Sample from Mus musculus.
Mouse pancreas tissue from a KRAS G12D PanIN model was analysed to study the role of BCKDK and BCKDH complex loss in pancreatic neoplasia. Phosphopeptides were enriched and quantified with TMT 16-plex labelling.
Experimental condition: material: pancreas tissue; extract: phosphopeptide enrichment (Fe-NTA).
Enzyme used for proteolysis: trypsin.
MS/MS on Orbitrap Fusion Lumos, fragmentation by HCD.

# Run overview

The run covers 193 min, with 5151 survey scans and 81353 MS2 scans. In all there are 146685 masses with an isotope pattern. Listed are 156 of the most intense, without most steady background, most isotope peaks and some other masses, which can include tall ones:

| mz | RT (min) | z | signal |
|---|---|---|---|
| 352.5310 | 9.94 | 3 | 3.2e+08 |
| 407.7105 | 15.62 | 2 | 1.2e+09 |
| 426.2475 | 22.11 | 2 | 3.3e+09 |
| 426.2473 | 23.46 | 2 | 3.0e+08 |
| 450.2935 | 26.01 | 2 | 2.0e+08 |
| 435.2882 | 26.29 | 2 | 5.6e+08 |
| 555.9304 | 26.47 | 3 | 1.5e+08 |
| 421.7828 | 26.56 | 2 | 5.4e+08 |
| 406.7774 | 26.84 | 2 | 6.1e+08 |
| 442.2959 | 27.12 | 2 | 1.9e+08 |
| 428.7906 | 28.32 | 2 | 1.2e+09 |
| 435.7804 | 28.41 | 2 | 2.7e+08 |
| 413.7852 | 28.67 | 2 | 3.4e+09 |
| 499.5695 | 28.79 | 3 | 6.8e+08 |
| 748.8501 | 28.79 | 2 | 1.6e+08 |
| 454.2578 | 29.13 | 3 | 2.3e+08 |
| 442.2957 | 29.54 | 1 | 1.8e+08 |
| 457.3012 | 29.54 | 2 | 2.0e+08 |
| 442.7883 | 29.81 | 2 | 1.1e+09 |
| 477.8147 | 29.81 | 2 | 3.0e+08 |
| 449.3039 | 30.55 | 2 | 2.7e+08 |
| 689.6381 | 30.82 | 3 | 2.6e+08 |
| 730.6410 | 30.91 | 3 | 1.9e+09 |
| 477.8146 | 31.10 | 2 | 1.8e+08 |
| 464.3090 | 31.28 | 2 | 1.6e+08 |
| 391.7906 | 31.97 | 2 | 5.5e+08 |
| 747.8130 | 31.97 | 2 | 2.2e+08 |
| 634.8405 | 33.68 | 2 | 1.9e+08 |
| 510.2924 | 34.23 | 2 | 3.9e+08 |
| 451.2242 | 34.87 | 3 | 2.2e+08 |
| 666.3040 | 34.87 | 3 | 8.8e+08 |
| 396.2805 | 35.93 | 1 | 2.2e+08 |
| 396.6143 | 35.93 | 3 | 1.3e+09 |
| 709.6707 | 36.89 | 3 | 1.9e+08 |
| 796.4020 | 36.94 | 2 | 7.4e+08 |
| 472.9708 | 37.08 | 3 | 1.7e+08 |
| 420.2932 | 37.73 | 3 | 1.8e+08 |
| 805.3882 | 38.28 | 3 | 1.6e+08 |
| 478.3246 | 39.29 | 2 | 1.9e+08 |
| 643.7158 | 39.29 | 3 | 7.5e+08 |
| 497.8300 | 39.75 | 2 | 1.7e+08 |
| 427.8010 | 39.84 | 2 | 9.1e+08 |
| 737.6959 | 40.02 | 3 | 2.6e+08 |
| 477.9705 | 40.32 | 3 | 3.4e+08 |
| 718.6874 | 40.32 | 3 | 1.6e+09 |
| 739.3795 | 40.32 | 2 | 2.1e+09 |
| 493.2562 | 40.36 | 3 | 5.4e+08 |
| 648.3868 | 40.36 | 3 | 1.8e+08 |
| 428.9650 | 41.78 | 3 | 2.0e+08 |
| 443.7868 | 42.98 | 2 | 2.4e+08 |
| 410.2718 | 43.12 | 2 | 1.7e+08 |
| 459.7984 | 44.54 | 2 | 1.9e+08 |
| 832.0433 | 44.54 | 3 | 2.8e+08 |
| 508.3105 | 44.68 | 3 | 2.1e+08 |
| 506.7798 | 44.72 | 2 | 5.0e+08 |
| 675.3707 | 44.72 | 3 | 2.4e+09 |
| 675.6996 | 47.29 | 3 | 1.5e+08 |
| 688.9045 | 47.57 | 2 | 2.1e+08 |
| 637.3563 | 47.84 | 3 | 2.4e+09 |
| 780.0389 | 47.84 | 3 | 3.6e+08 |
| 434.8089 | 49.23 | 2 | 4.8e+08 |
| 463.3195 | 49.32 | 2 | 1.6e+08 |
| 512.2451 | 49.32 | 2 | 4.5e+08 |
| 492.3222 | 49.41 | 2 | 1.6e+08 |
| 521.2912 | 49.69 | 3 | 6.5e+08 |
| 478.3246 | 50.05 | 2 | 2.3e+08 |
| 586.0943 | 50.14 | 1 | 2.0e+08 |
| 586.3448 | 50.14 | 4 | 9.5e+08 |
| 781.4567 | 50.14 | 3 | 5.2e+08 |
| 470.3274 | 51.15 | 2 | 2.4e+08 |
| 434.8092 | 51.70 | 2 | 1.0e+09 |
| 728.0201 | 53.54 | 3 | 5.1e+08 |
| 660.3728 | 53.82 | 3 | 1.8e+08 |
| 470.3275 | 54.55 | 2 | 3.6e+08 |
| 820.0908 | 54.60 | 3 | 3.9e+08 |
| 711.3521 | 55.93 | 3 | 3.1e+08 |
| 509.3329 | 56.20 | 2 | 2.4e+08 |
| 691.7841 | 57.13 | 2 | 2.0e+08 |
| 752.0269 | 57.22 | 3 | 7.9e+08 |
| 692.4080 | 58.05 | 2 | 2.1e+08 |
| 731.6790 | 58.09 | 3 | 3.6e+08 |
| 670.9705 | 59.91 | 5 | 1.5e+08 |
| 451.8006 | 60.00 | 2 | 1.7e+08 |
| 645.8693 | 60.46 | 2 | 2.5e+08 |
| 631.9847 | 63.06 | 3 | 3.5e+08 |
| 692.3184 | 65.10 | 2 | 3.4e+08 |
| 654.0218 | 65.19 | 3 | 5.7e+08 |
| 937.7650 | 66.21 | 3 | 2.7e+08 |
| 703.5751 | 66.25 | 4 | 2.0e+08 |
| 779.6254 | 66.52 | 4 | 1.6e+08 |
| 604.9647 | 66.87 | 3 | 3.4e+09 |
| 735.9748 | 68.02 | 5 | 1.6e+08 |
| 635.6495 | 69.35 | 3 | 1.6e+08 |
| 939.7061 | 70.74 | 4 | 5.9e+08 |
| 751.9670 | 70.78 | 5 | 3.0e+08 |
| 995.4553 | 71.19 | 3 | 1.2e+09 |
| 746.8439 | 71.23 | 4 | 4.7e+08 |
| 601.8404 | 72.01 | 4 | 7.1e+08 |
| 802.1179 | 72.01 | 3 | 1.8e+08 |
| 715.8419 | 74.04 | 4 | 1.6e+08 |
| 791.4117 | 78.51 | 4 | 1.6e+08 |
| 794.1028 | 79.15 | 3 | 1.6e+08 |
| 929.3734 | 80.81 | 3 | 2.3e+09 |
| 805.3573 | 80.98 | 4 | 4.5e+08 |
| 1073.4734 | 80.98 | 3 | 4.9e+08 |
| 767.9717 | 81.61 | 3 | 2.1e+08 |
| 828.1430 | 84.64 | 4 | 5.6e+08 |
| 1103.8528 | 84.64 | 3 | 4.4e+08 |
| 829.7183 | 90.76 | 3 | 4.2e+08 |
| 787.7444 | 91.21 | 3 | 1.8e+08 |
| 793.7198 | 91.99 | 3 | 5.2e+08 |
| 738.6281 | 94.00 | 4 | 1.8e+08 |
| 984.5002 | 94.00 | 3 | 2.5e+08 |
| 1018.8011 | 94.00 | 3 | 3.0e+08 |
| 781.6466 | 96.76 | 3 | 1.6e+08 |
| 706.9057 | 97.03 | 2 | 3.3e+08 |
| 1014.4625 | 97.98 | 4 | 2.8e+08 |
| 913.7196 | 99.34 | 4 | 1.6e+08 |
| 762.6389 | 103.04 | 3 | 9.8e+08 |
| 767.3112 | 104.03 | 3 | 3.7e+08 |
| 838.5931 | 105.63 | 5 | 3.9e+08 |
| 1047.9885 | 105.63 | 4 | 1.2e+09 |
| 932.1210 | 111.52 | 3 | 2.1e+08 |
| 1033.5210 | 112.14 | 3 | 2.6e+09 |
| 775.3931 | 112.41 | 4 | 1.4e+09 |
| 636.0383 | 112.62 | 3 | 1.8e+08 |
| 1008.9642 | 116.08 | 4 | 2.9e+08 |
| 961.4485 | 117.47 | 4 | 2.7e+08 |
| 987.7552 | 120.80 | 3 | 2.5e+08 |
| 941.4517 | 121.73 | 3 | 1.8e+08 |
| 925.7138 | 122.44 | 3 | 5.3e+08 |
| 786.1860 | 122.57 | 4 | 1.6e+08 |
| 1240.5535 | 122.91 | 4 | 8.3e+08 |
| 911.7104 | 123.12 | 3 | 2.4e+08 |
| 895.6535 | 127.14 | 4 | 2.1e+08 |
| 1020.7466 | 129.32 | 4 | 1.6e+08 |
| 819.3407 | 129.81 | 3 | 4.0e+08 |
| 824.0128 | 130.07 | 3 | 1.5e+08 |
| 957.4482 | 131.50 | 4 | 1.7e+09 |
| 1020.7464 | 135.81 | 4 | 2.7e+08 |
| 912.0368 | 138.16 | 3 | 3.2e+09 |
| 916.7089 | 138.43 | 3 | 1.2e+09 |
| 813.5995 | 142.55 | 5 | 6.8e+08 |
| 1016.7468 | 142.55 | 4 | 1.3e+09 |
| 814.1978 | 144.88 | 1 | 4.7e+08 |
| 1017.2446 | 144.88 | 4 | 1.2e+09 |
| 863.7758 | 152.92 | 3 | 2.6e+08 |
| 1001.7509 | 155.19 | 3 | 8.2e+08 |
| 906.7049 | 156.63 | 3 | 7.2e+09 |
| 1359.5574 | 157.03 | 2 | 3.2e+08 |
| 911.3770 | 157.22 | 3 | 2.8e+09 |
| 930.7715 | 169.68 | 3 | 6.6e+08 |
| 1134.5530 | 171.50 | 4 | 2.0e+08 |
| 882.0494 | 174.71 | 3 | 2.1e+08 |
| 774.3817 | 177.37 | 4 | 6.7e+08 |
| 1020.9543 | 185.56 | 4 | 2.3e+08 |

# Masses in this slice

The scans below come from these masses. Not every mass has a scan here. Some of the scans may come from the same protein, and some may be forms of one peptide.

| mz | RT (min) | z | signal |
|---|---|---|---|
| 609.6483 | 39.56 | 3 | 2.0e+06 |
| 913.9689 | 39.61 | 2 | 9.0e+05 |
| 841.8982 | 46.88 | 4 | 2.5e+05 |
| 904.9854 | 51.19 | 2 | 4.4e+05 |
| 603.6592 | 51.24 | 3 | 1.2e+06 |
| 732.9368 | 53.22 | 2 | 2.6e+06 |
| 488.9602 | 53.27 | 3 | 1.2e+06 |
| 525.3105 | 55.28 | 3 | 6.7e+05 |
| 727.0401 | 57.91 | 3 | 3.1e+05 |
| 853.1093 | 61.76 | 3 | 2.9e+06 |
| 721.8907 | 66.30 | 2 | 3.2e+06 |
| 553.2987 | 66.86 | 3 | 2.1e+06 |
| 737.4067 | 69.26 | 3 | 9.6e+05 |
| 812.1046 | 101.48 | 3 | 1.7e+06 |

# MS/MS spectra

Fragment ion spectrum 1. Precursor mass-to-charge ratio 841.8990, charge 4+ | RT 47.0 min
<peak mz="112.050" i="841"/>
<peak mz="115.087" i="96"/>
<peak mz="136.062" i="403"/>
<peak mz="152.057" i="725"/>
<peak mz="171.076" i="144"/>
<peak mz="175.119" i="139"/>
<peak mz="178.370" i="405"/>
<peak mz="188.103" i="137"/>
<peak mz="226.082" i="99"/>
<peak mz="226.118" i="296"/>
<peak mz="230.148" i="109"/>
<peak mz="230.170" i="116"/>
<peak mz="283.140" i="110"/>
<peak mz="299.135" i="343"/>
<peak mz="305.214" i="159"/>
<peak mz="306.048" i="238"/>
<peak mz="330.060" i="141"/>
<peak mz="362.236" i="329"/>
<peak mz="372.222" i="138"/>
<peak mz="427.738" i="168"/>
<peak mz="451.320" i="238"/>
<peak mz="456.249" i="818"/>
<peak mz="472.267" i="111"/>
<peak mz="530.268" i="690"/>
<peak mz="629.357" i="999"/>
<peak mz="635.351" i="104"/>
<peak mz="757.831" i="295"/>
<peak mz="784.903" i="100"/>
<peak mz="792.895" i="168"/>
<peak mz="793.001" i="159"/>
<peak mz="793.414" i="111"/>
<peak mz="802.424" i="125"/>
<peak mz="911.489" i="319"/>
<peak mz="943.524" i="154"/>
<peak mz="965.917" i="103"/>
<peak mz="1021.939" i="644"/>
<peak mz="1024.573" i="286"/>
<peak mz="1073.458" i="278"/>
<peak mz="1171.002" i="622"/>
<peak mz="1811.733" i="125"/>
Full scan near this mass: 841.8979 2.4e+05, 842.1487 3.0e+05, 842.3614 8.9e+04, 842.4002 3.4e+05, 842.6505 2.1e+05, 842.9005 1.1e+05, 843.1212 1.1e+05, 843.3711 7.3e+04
Proposed peptides:
  [TMTpro]-GPP[Oxidation]GPQGLP[Oxidation]GQP[Oxidation]GTAGEP[Oxidation]GRDGNP[Oxidation]GSDGQP[Oxidation]GR [outside chance, 35%]
Explained peaks: 175.12 y1; 283.14 internal GPQ; 299.14 internal P[Oxidation]GQ; 305.21 whole tag; 362.24 b1; 530.27 y5; 629.36 b4; 757.83 y15 2+; 911.49 b7; 1021.94 y21 2+; 1024.57 b8; 1073.46 y11; 1171.00 y24 2+

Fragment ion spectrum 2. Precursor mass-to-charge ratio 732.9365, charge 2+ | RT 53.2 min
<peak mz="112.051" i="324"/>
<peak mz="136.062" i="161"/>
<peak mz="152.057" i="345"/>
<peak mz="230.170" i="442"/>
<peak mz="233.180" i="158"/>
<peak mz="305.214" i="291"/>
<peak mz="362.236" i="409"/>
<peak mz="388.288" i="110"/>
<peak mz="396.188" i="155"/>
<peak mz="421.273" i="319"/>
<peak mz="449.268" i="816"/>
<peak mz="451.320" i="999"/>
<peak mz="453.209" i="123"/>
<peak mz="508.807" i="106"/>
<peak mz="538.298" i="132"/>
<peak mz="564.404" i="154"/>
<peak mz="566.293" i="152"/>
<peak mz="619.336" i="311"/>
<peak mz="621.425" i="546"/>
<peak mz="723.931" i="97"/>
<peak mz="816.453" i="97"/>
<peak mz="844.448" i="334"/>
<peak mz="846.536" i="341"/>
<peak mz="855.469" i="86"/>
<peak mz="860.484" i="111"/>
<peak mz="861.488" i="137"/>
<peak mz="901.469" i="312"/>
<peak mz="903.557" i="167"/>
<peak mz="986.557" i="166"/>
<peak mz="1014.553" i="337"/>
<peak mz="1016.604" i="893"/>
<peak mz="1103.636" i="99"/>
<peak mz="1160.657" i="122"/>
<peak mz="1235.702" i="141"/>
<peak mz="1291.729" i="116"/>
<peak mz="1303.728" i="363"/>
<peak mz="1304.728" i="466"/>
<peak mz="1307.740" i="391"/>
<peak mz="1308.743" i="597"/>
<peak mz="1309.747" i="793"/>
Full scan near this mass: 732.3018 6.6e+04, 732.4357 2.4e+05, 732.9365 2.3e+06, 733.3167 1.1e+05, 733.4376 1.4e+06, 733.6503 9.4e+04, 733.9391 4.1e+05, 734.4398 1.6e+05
Proposed peptides:
  [TMTpro]-GSP[Oxidation]GPQGIK[TMTpro] [probable, 90%]
Explained peaks: 305.21 whole tag; 362.24 b1; 396.19 internal P[Oxidation]GPQ; 421.27 a2; 449.27 b2; 451.32 y1; 453.21 internal P[Oxidation]GPQG; 508.81 y7 2+; 564.40 y2; 566.29 internal P[Oxidation]GPQGI; 619.34 b4; 621.43 y3; 723.93 precursor-H2O 2+; 816.45 a6; 844.45 b6; 846.54 y5; 901.47 b7; 903.56 y6; 986.56 a8; 1014.55 b8; 1016.60 y7; 1103.64 y8

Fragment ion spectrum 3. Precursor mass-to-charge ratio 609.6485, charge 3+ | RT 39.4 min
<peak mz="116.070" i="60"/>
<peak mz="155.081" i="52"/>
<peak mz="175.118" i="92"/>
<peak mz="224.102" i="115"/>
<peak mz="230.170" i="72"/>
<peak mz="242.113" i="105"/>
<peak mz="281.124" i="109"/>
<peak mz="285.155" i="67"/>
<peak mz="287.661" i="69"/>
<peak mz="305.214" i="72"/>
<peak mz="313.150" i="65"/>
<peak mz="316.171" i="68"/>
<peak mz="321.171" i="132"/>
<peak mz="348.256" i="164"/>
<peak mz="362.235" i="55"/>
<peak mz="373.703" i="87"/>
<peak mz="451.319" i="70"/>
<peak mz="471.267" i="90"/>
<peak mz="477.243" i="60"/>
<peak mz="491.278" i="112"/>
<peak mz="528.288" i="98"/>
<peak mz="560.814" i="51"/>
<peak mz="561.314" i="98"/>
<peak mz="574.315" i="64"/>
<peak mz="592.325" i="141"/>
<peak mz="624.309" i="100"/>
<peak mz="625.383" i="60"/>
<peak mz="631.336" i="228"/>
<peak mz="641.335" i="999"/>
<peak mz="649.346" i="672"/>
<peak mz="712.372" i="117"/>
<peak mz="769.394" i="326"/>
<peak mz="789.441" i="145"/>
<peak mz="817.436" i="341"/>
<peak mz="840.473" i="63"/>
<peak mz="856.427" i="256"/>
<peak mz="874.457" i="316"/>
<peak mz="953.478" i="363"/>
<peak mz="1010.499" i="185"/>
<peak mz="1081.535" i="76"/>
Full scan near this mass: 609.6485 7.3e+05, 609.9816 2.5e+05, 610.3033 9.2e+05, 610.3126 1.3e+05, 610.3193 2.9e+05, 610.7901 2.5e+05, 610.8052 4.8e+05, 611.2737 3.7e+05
Proposed peptides:
  [TMTpro]-GETGPAGPSGAP[Oxidation]GPAGAR [probable, 90%]
Explained peaks: 155.08 internal GP; 175.12 y1; 224.10 internal GPS-H2O; 242.11 internal GPS; 305.21 whole tag; 313.15 internal AGPS; 321.17 y7 2+; 362.24 b1; 471.27 y5; 477.24 y11 2+; 491.28 b2; 528.29 y6; 574.32 b3-H2O; 592.33 b3; 624.31 y7-NH3; 631.34 b4-H2O; 641.34 y7; 649.35 b4; 712.37 y8; 769.39 y9; 789.44 a6; 817.44 b6; 856.43 y10; 874.46 b7; 953.48 y11; 1010.50 y12; 1081.54 y13

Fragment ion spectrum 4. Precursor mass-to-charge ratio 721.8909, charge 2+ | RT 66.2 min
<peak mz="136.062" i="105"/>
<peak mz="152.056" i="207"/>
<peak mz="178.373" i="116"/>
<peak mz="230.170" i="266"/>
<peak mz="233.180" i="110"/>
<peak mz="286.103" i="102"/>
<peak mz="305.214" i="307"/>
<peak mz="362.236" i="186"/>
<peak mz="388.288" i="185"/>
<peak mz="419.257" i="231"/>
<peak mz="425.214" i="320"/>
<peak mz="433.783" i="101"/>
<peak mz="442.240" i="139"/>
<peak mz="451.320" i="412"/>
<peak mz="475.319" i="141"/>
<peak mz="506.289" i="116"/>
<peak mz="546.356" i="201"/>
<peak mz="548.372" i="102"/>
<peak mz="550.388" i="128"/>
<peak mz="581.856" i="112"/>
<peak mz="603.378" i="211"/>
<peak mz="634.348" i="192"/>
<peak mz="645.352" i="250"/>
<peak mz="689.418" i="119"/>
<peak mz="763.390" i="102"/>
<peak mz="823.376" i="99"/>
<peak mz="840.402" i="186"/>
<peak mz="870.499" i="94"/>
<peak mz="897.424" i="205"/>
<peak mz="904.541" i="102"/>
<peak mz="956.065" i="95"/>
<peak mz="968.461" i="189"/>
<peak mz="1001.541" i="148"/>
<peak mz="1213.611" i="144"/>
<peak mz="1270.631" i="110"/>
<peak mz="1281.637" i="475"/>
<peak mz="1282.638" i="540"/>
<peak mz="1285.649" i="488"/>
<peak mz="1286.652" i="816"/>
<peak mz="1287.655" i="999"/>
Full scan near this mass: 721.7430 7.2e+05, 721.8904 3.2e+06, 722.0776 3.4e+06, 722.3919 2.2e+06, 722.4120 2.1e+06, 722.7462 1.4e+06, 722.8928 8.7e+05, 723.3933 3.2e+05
Proposed peptides:
  [TMTpro]-GLAGPP[Oxidation]GMP[Oxidation]GPR [favoured, 65%]
Explained peaks: 305.21 whole tag; 362.24 b1; 425.21 y4-NH3; 442.24 y4; 475.32 b2; 546.36 b3; 603.38 b4; 823.38 y8-NH3; 840.40 y8; 870.50 b7; 897.42 y9; 968.46 y10; 1001.54 b8

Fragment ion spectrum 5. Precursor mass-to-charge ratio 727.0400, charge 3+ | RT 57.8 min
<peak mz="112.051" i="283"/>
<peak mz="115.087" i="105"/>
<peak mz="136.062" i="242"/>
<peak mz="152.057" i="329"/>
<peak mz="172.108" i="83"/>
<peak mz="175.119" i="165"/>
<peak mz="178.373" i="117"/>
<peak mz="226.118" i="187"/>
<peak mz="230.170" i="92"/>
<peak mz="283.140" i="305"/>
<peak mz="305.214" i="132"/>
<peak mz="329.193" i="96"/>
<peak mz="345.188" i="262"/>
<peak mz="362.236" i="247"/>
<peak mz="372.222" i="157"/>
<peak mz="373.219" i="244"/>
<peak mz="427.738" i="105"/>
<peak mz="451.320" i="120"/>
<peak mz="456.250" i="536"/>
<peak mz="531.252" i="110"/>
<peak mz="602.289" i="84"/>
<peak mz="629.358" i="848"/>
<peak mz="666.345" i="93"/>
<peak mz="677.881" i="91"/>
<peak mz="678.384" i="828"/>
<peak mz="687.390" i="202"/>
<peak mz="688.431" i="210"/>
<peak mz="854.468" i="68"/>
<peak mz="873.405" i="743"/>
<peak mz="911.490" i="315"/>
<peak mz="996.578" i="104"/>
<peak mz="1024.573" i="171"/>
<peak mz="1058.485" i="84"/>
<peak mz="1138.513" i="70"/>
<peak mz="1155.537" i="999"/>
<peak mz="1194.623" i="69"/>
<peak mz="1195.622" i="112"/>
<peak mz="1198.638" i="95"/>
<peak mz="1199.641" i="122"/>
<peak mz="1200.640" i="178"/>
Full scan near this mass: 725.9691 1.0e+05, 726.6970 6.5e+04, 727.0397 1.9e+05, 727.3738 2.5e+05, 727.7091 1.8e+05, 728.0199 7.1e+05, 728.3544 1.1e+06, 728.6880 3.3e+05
Proposed peptides:
  [TMTpro]-GPP[Oxidation]GPQGLPGQP[Oxidation]GTAGEP[Oxidation]GR [favoured, 70%]
Explained peaks: 175.12 y1; 226.12 internal PQ; 283.14 internal GPQ; 305.21 whole tag; 345.19 y3; 362.24 b1; 531.25 y5; 602.29 y6; 629.36 b4; 854.47 b6; 873.41 y9; 911.49 b7; 996.58 a8; 1024.57 b8; 1058.49 y11; 1138.51 y12-NH3; 1155.54 y12

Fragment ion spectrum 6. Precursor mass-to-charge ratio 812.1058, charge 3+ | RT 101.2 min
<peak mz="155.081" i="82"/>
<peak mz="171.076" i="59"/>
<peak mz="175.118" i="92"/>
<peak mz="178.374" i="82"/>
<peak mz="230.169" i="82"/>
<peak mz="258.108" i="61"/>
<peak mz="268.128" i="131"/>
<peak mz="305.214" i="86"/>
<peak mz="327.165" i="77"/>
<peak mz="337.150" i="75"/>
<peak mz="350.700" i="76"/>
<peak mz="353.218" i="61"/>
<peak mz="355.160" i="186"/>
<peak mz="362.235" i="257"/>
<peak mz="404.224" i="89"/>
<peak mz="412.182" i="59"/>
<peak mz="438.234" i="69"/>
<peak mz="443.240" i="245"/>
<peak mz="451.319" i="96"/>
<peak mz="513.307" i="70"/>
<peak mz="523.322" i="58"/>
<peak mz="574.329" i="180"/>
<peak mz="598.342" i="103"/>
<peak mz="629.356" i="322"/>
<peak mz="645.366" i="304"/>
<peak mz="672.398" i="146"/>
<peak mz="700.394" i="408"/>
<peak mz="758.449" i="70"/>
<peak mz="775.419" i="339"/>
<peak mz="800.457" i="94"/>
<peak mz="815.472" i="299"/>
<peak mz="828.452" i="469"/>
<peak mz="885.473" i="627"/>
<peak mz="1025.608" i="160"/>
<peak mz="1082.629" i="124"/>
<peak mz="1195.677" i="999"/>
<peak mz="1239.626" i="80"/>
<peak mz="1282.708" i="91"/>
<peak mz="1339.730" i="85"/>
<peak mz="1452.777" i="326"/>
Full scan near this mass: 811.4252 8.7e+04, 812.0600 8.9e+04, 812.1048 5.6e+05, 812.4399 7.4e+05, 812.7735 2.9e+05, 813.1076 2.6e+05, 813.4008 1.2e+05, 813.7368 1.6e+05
Proposed peptides:
  [TMTpro]-GPP[Oxidation]GAQGPP[Oxidation]GSP[Oxidation]GPLGIAGLTGAR [favoured, 70%]
Explained peaks: 155.08 internal GP; 171.08 internal P[Oxidation]G; 175.12 y1; 258.11 internal P[Oxidation]GS; 268.13 internal PP[Oxidation]G; 305.21 whole tag; 355.16 internal PP[Oxidation]GS; 362.24 b1; 404.22 y4; 438.23 internal P[Oxidation]GPLG; 513.31 y11 2+; 574.33 y6; 598.34 y13 2+; 629.36 b4; 645.37 y7; 672.40 a5; 700.39 b5; 758.45 y8; 775.42 y17 2+; 800.46 a6; 815.47 y9; 828.45 b6; 885.47 b7; 1025.61 y11; 1082.63 y12; 1195.68 y13; 1239.63 b11; 1282.71 y14; 1339.73 y15; 1452.78 y16

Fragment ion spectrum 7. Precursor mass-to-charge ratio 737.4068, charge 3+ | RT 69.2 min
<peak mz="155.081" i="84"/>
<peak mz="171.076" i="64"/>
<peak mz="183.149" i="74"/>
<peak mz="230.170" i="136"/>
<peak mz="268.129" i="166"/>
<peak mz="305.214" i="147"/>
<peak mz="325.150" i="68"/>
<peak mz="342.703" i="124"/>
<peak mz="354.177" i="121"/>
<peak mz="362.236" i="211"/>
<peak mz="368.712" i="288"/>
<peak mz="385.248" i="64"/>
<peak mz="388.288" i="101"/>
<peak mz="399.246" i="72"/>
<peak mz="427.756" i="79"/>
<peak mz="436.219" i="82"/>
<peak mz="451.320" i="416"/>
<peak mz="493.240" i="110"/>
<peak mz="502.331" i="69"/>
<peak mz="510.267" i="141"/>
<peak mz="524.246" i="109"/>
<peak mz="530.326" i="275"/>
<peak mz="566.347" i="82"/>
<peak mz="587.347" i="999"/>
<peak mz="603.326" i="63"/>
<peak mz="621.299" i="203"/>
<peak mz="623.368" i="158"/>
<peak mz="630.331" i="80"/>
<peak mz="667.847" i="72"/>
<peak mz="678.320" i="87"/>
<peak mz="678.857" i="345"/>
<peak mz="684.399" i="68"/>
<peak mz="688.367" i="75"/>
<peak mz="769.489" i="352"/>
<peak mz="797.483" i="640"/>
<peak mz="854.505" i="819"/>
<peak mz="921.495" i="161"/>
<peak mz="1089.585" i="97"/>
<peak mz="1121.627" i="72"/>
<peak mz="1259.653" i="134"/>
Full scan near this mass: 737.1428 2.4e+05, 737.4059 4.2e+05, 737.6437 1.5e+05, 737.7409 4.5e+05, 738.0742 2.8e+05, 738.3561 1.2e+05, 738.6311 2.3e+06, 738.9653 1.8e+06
Proposed peptides:
  [TMTpro]-GPAGPIGPP[Oxidation]GPAGQP[Oxidation]GDK[TMTpro] [favoured, 75%]
Explained peaks: 155.08 internal GP; 171.08 internal P[Oxidation]G; 268.13 internal GPP[Oxidation]; 305.21 whole tag; 325.15 internal GPP[Oxidation]G; 354.18 internal PAGQ; 362.24 b1; 368.71 y4 2+; 436.22 internal PP[Oxidation]GPA; 451.32 y1; 493.24 internal PP[Oxidation]GPAG; 502.33 a3; 524.25 internal P[Oxidation]GPAGQ; 530.33 b3; 566.35 y2; 587.35 b4; 623.37 y3; 630.33 y10 2+; 678.86 y11 2+; 684.40 b5; 769.49 a6; 797.48 b6; 854.51 b7; 921.50 y6; 1089.59 y8; 1121.63 b10; 1259.65 y10

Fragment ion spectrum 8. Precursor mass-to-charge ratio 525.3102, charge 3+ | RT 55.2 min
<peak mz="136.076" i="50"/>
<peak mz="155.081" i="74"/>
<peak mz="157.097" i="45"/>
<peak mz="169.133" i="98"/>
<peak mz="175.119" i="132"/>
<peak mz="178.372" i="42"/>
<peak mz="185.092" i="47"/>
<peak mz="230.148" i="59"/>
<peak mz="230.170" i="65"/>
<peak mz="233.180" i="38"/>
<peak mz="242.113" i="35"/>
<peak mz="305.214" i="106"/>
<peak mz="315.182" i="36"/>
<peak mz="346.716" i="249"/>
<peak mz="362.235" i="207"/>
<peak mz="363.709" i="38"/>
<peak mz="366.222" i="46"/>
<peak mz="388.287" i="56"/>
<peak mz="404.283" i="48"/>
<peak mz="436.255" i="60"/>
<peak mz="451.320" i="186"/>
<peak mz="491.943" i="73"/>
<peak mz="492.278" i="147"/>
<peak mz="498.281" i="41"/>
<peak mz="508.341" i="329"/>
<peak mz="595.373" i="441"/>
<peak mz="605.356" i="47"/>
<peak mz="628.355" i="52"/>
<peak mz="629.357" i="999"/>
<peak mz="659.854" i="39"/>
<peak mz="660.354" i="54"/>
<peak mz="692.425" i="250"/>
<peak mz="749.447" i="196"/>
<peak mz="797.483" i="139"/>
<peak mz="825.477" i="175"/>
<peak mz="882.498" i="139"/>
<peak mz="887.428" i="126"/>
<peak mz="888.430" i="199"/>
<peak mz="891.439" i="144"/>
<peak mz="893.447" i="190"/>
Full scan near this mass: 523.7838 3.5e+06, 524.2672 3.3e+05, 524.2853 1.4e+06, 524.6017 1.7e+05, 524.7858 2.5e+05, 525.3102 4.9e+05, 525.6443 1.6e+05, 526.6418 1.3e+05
Proposed peptides:
  [TMTpro]-GPP[Oxidation]GPVGPSGK[TMTpro] [favoured, 70%]
Explained peaks: 155.08 internal GP; 157.10 internal VG; 185.09 internal PS; 242.11 internal GPS; 305.21 whole tag; 346.72 y4 2+; 362.24 b1; 366.22 y5-H2O 2+; 451.32 y1; 508.34 y2; 595.37 y3; 629.36 b4; 692.43 y4; 749.45 y5; 797.48 a6; 825.48 b6; 882.50 b7

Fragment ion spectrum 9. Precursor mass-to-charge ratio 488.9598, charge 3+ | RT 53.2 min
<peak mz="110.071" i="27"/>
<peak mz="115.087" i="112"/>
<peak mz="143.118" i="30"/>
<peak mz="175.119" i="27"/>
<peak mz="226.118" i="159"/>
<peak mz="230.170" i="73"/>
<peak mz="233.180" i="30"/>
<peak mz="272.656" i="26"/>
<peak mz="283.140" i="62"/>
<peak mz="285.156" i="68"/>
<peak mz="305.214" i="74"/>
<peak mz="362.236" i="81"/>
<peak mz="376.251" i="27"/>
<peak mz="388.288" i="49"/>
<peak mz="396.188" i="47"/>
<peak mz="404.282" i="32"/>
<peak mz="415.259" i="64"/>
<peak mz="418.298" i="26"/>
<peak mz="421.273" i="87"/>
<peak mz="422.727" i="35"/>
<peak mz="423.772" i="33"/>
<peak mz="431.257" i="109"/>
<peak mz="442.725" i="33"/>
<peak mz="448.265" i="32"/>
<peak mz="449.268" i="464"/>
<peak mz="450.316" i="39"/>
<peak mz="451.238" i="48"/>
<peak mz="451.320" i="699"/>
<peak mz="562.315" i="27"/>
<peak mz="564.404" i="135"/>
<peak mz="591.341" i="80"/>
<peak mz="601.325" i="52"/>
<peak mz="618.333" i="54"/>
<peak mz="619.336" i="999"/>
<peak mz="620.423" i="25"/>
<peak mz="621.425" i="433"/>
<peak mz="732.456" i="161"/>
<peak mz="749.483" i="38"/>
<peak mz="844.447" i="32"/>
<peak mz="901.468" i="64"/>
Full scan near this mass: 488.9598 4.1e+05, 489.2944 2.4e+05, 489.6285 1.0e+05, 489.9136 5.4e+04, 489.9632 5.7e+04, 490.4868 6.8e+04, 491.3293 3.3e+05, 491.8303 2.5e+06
Same neutral mass as scan 2, at another charge and at about the same time. Recurring here: scan 2's b1, b2, b4, b6, b7, y1, y2 and y3.
Proposed peptides:
  [TMTpro]-GSP[Oxidation]GPQGIK[TMTpro] [probable, 90%]
Explained peaks: 226.12 internal PQ; 283.14 internal GPQ; 305.21 whole tag; 362.24 b1; 396.19 internal P[Oxidation]GPQ; 415.26 y5-NH3 2+; 421.27 a2; 423.77 y5 2+; 431.26 b2-H2O; 449.27 b2; 451.32 y1; 562.32 b3; 564.40 y2; 591.34 a4; 601.33 b4-H2O; 619.34 b4; 621.43 y3; 732.46 y4-NH3; 749.48 y4; 844.45 b6; 901.47 b7

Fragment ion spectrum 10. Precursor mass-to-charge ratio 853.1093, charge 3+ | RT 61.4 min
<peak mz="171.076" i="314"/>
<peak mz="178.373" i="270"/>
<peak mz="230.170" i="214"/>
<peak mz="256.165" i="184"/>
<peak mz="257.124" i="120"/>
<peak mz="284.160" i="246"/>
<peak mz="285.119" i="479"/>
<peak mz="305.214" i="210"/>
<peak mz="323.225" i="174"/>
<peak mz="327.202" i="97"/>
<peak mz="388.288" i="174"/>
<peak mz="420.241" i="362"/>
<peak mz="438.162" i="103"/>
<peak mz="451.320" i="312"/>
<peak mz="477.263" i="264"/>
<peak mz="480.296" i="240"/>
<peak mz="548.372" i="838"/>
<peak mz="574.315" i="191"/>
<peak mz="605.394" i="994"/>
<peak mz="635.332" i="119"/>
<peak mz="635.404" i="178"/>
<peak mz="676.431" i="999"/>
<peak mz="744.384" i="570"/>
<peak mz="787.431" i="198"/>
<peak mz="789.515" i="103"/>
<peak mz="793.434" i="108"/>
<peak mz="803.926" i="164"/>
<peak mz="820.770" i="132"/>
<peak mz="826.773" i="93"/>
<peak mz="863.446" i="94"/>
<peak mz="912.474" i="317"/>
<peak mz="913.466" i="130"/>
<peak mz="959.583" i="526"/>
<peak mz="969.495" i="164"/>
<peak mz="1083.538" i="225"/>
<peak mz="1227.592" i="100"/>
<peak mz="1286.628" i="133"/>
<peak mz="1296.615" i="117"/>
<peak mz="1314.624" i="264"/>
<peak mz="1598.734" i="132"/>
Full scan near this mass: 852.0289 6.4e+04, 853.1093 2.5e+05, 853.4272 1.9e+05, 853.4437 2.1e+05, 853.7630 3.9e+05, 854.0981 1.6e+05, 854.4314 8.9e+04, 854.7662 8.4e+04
Proposed peptides:
  [TMTpro]-DGPP[Oxidation]GPAGNSGSP[Oxidation]GNP[Oxidation]GIAGPK[TMTpro] [favoured, 75%]
Explained peaks: 171.08 internal P[Oxidation]G; 284.16 internal P[Oxidation]GI; 285.12 internal P[Oxidation]GN; 305.21 whole tag; 420.24 b1; 451.32 y1; 477.26 b2; 480.30 y7 2+; 548.37 y2; 574.32 b3; 605.39 y3; 676.43 y4; 744.38 b5; 789.52 y5; 912.47 b7; 959.58 y7; 969.50 b8; 1083.54 b9; 1227.59 b11; 1286.63 a12; 1296.62 b12-H2O; 1314.62 b12; 1598.73 b15

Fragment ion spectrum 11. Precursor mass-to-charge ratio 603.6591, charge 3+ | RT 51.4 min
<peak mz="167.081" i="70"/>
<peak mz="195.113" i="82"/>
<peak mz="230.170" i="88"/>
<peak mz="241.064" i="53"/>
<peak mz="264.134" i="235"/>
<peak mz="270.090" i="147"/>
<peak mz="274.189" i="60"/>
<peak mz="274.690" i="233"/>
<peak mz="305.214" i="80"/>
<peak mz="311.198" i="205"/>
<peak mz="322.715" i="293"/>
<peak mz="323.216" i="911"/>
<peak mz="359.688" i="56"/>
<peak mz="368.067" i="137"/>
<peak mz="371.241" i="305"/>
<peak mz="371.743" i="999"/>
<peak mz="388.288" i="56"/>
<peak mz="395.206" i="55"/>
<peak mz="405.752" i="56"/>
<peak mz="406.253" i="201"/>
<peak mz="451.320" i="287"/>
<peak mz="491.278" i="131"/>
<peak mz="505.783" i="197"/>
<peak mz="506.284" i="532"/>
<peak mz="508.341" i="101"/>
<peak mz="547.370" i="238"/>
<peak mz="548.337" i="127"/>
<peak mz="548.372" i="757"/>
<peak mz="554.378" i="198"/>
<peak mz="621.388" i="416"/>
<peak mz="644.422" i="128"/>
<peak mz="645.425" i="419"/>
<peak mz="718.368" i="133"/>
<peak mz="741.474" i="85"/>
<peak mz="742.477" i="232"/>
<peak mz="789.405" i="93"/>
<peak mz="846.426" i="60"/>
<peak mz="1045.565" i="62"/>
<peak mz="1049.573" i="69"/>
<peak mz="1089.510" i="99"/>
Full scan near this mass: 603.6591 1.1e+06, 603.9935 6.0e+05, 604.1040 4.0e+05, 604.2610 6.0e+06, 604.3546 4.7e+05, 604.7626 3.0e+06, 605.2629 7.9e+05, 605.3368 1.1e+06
Proposed peptides:
  [TMTpro]-GEP[Oxidation]GGAGADGVP[Oxidation]GK[TMTpro] [favoured, 70%]
Explained peaks: 305.21 whole tag; 311.20 y3 2+; 451.32 y1; 491.28 b2; 508.34 y2; 621.39 y3; 718.37 b5; 789.41 b6; 846.43 b7; 1089.51 b10

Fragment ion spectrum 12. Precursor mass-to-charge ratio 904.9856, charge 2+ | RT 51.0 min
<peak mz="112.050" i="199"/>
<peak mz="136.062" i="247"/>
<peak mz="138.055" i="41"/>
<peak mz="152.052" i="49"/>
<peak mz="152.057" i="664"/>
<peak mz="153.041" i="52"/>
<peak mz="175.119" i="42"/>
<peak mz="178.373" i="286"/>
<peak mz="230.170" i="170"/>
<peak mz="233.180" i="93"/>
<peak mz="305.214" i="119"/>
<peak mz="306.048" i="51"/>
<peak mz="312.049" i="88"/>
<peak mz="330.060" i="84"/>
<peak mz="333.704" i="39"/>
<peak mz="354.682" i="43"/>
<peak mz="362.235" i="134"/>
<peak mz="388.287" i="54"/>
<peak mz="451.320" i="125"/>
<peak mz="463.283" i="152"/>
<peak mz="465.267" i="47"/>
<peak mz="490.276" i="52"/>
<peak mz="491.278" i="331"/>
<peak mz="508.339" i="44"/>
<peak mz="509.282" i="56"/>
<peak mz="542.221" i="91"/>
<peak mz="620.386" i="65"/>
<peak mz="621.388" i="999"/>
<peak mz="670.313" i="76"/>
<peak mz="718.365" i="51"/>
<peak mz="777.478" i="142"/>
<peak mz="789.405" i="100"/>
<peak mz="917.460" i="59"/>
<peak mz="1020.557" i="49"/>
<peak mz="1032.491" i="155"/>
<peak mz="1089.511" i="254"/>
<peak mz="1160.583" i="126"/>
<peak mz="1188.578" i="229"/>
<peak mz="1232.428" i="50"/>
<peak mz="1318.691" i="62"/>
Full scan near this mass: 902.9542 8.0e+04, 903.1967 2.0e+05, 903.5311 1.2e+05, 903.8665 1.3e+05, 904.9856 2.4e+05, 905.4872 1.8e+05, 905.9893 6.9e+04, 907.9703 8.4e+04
Proposed peptides:
  [TMTpro]-GEP[Oxidation]GGAGADGVP[Oxidation]GK[TMTpro] [favoured, 70%]
Explained peaks: 305.21 whole tag; 362.24 b1; 451.32 y1; 463.28 a2; 491.28 b2; 508.34 y2; 621.39 y3; 718.37 b5; 777.48 y5; 789.41 b6; 917.46 b8; 1020.56 y8; 1032.49 b9; 1089.51 b10; 1160.58 a11; 1188.58 b11; 1318.69 y12

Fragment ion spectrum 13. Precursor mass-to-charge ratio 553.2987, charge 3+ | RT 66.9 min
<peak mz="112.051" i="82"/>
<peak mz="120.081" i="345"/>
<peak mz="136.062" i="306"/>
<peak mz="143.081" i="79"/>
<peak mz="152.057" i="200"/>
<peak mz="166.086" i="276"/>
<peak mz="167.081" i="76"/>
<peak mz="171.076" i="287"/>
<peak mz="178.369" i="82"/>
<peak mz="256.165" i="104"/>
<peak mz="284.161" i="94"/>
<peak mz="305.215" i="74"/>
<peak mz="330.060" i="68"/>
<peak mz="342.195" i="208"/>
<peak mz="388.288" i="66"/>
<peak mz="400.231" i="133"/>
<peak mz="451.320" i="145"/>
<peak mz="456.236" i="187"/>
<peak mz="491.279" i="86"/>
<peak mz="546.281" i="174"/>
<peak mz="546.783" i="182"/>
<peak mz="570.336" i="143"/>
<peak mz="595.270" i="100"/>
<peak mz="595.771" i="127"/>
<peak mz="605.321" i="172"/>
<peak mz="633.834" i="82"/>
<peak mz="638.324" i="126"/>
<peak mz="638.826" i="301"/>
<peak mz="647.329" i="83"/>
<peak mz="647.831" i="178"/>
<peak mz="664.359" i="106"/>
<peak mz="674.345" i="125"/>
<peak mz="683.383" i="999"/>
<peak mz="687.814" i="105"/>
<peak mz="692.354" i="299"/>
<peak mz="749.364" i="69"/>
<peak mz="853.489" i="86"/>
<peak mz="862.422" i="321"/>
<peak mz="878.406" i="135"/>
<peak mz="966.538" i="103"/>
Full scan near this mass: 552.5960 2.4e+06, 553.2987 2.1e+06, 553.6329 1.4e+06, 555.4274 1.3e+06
Proposed peptides:
  [TMTpro]-GEGGSP[Oxidation]GLP[Oxidation]GIAGPR [probable, 90%]
Explained peaks: 143.08 internal P[Oxidation]G-CO; 171.08 internal P[Oxidation]G; 284.16 internal P[Oxidation]GL; 305.22 whole tag; 342.20 y7 2+; 400.23 y4; 491.28 b2; 570.34 y6; 605.32 b4; 664.36 a5; 674.35 b5-H2O; 683.38 y7; 692.35 b5; 853.49 y9; 862.42 b7; 966.54 y10

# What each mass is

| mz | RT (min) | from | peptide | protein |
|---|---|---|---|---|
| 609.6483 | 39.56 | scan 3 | [TMTpro]-GETGPAGPSGAP[Oxidation]GPAGAR | Col3a1 |
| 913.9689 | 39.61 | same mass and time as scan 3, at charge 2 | [TMTpro]-GETGPAGPSGAP[Oxidation]GPAGAR | Col3a1 |
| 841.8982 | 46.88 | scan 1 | [TMTpro]-GPP[Oxidation]GPQGLP[Oxidation]GQP[Oxidation]GTAGEP[Oxidation]GRDGNP[Oxidation]GSDGQP[Oxidation]GR (only a guess) | Col3a1, if the peptide is right |
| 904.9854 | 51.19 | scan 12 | [TMTpro]-GEP[Oxidation]GGAGADGVP[Oxidation]GK[TMTpro] (uncertain) | Col3a1, if the peptide is right |
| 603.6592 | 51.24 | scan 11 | [TMTpro]-GEP[Oxidation]GGAGADGVP[Oxidation]GK[TMTpro] (uncertain) | Col3a1, if the peptide is right |
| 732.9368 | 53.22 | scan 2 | [TMTpro]-GSP[Oxidation]GPQGIK[TMTpro] | Col3a1 |
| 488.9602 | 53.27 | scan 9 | [TMTpro]-GSP[Oxidation]GPQGIK[TMTpro] | Col3a1 |
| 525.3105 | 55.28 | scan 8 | [TMTpro]-GPP[Oxidation]GPVGPSGK[TMTpro] (uncertain) | Col3a1 (or a close relative), if the peptide is right |
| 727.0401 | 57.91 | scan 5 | [TMTpro]-GPP[Oxidation]GPQGLPGQP[Oxidation]GTAGEP[Oxidation]GR (uncertain) | Col3a1, if the peptide is right |
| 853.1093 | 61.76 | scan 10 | [TMTpro]-DGPP[Oxidation]GPAGNSGSP[Oxidation]GNP[Oxidation]GIAGPK[TMTpro] (uncertain) | Col3a1, if the peptide is right |
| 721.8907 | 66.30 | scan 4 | [TMTpro]-GLAGPP[Oxidation]GMP[Oxidation]GPR (uncertain) | Col3a1, if the peptide is right |
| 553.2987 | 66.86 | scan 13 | [TMTpro]-GEGGSP[Oxidation]GLP[Oxidation]GIAGPR | Col3a1 |
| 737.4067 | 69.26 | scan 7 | [TMTpro]-GPAGPIGPP[Oxidation]GPAGQP[Oxidation]GDK[TMTpro] (uncertain) | Col3a1, if the peptide is right |
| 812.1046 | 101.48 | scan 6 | [TMTpro]-GPP[Oxidation]GAQGPP[Oxidation]GSP[Oxidation]GPLGIAGLTGAR (uncertain) | Col3a1, if the peptide is right |

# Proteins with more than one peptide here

- Scans 2, 3, 9 and 13: 3 peptides of Collagen alpha-1(III) chain (Col3a1, P08121). These scans cover residues 779-793, 968-976 and 1064-1081 of its 1464 residues. Scans 1, 4, 5, 6, 7, 8, 10, 11 and 12 may belong here too.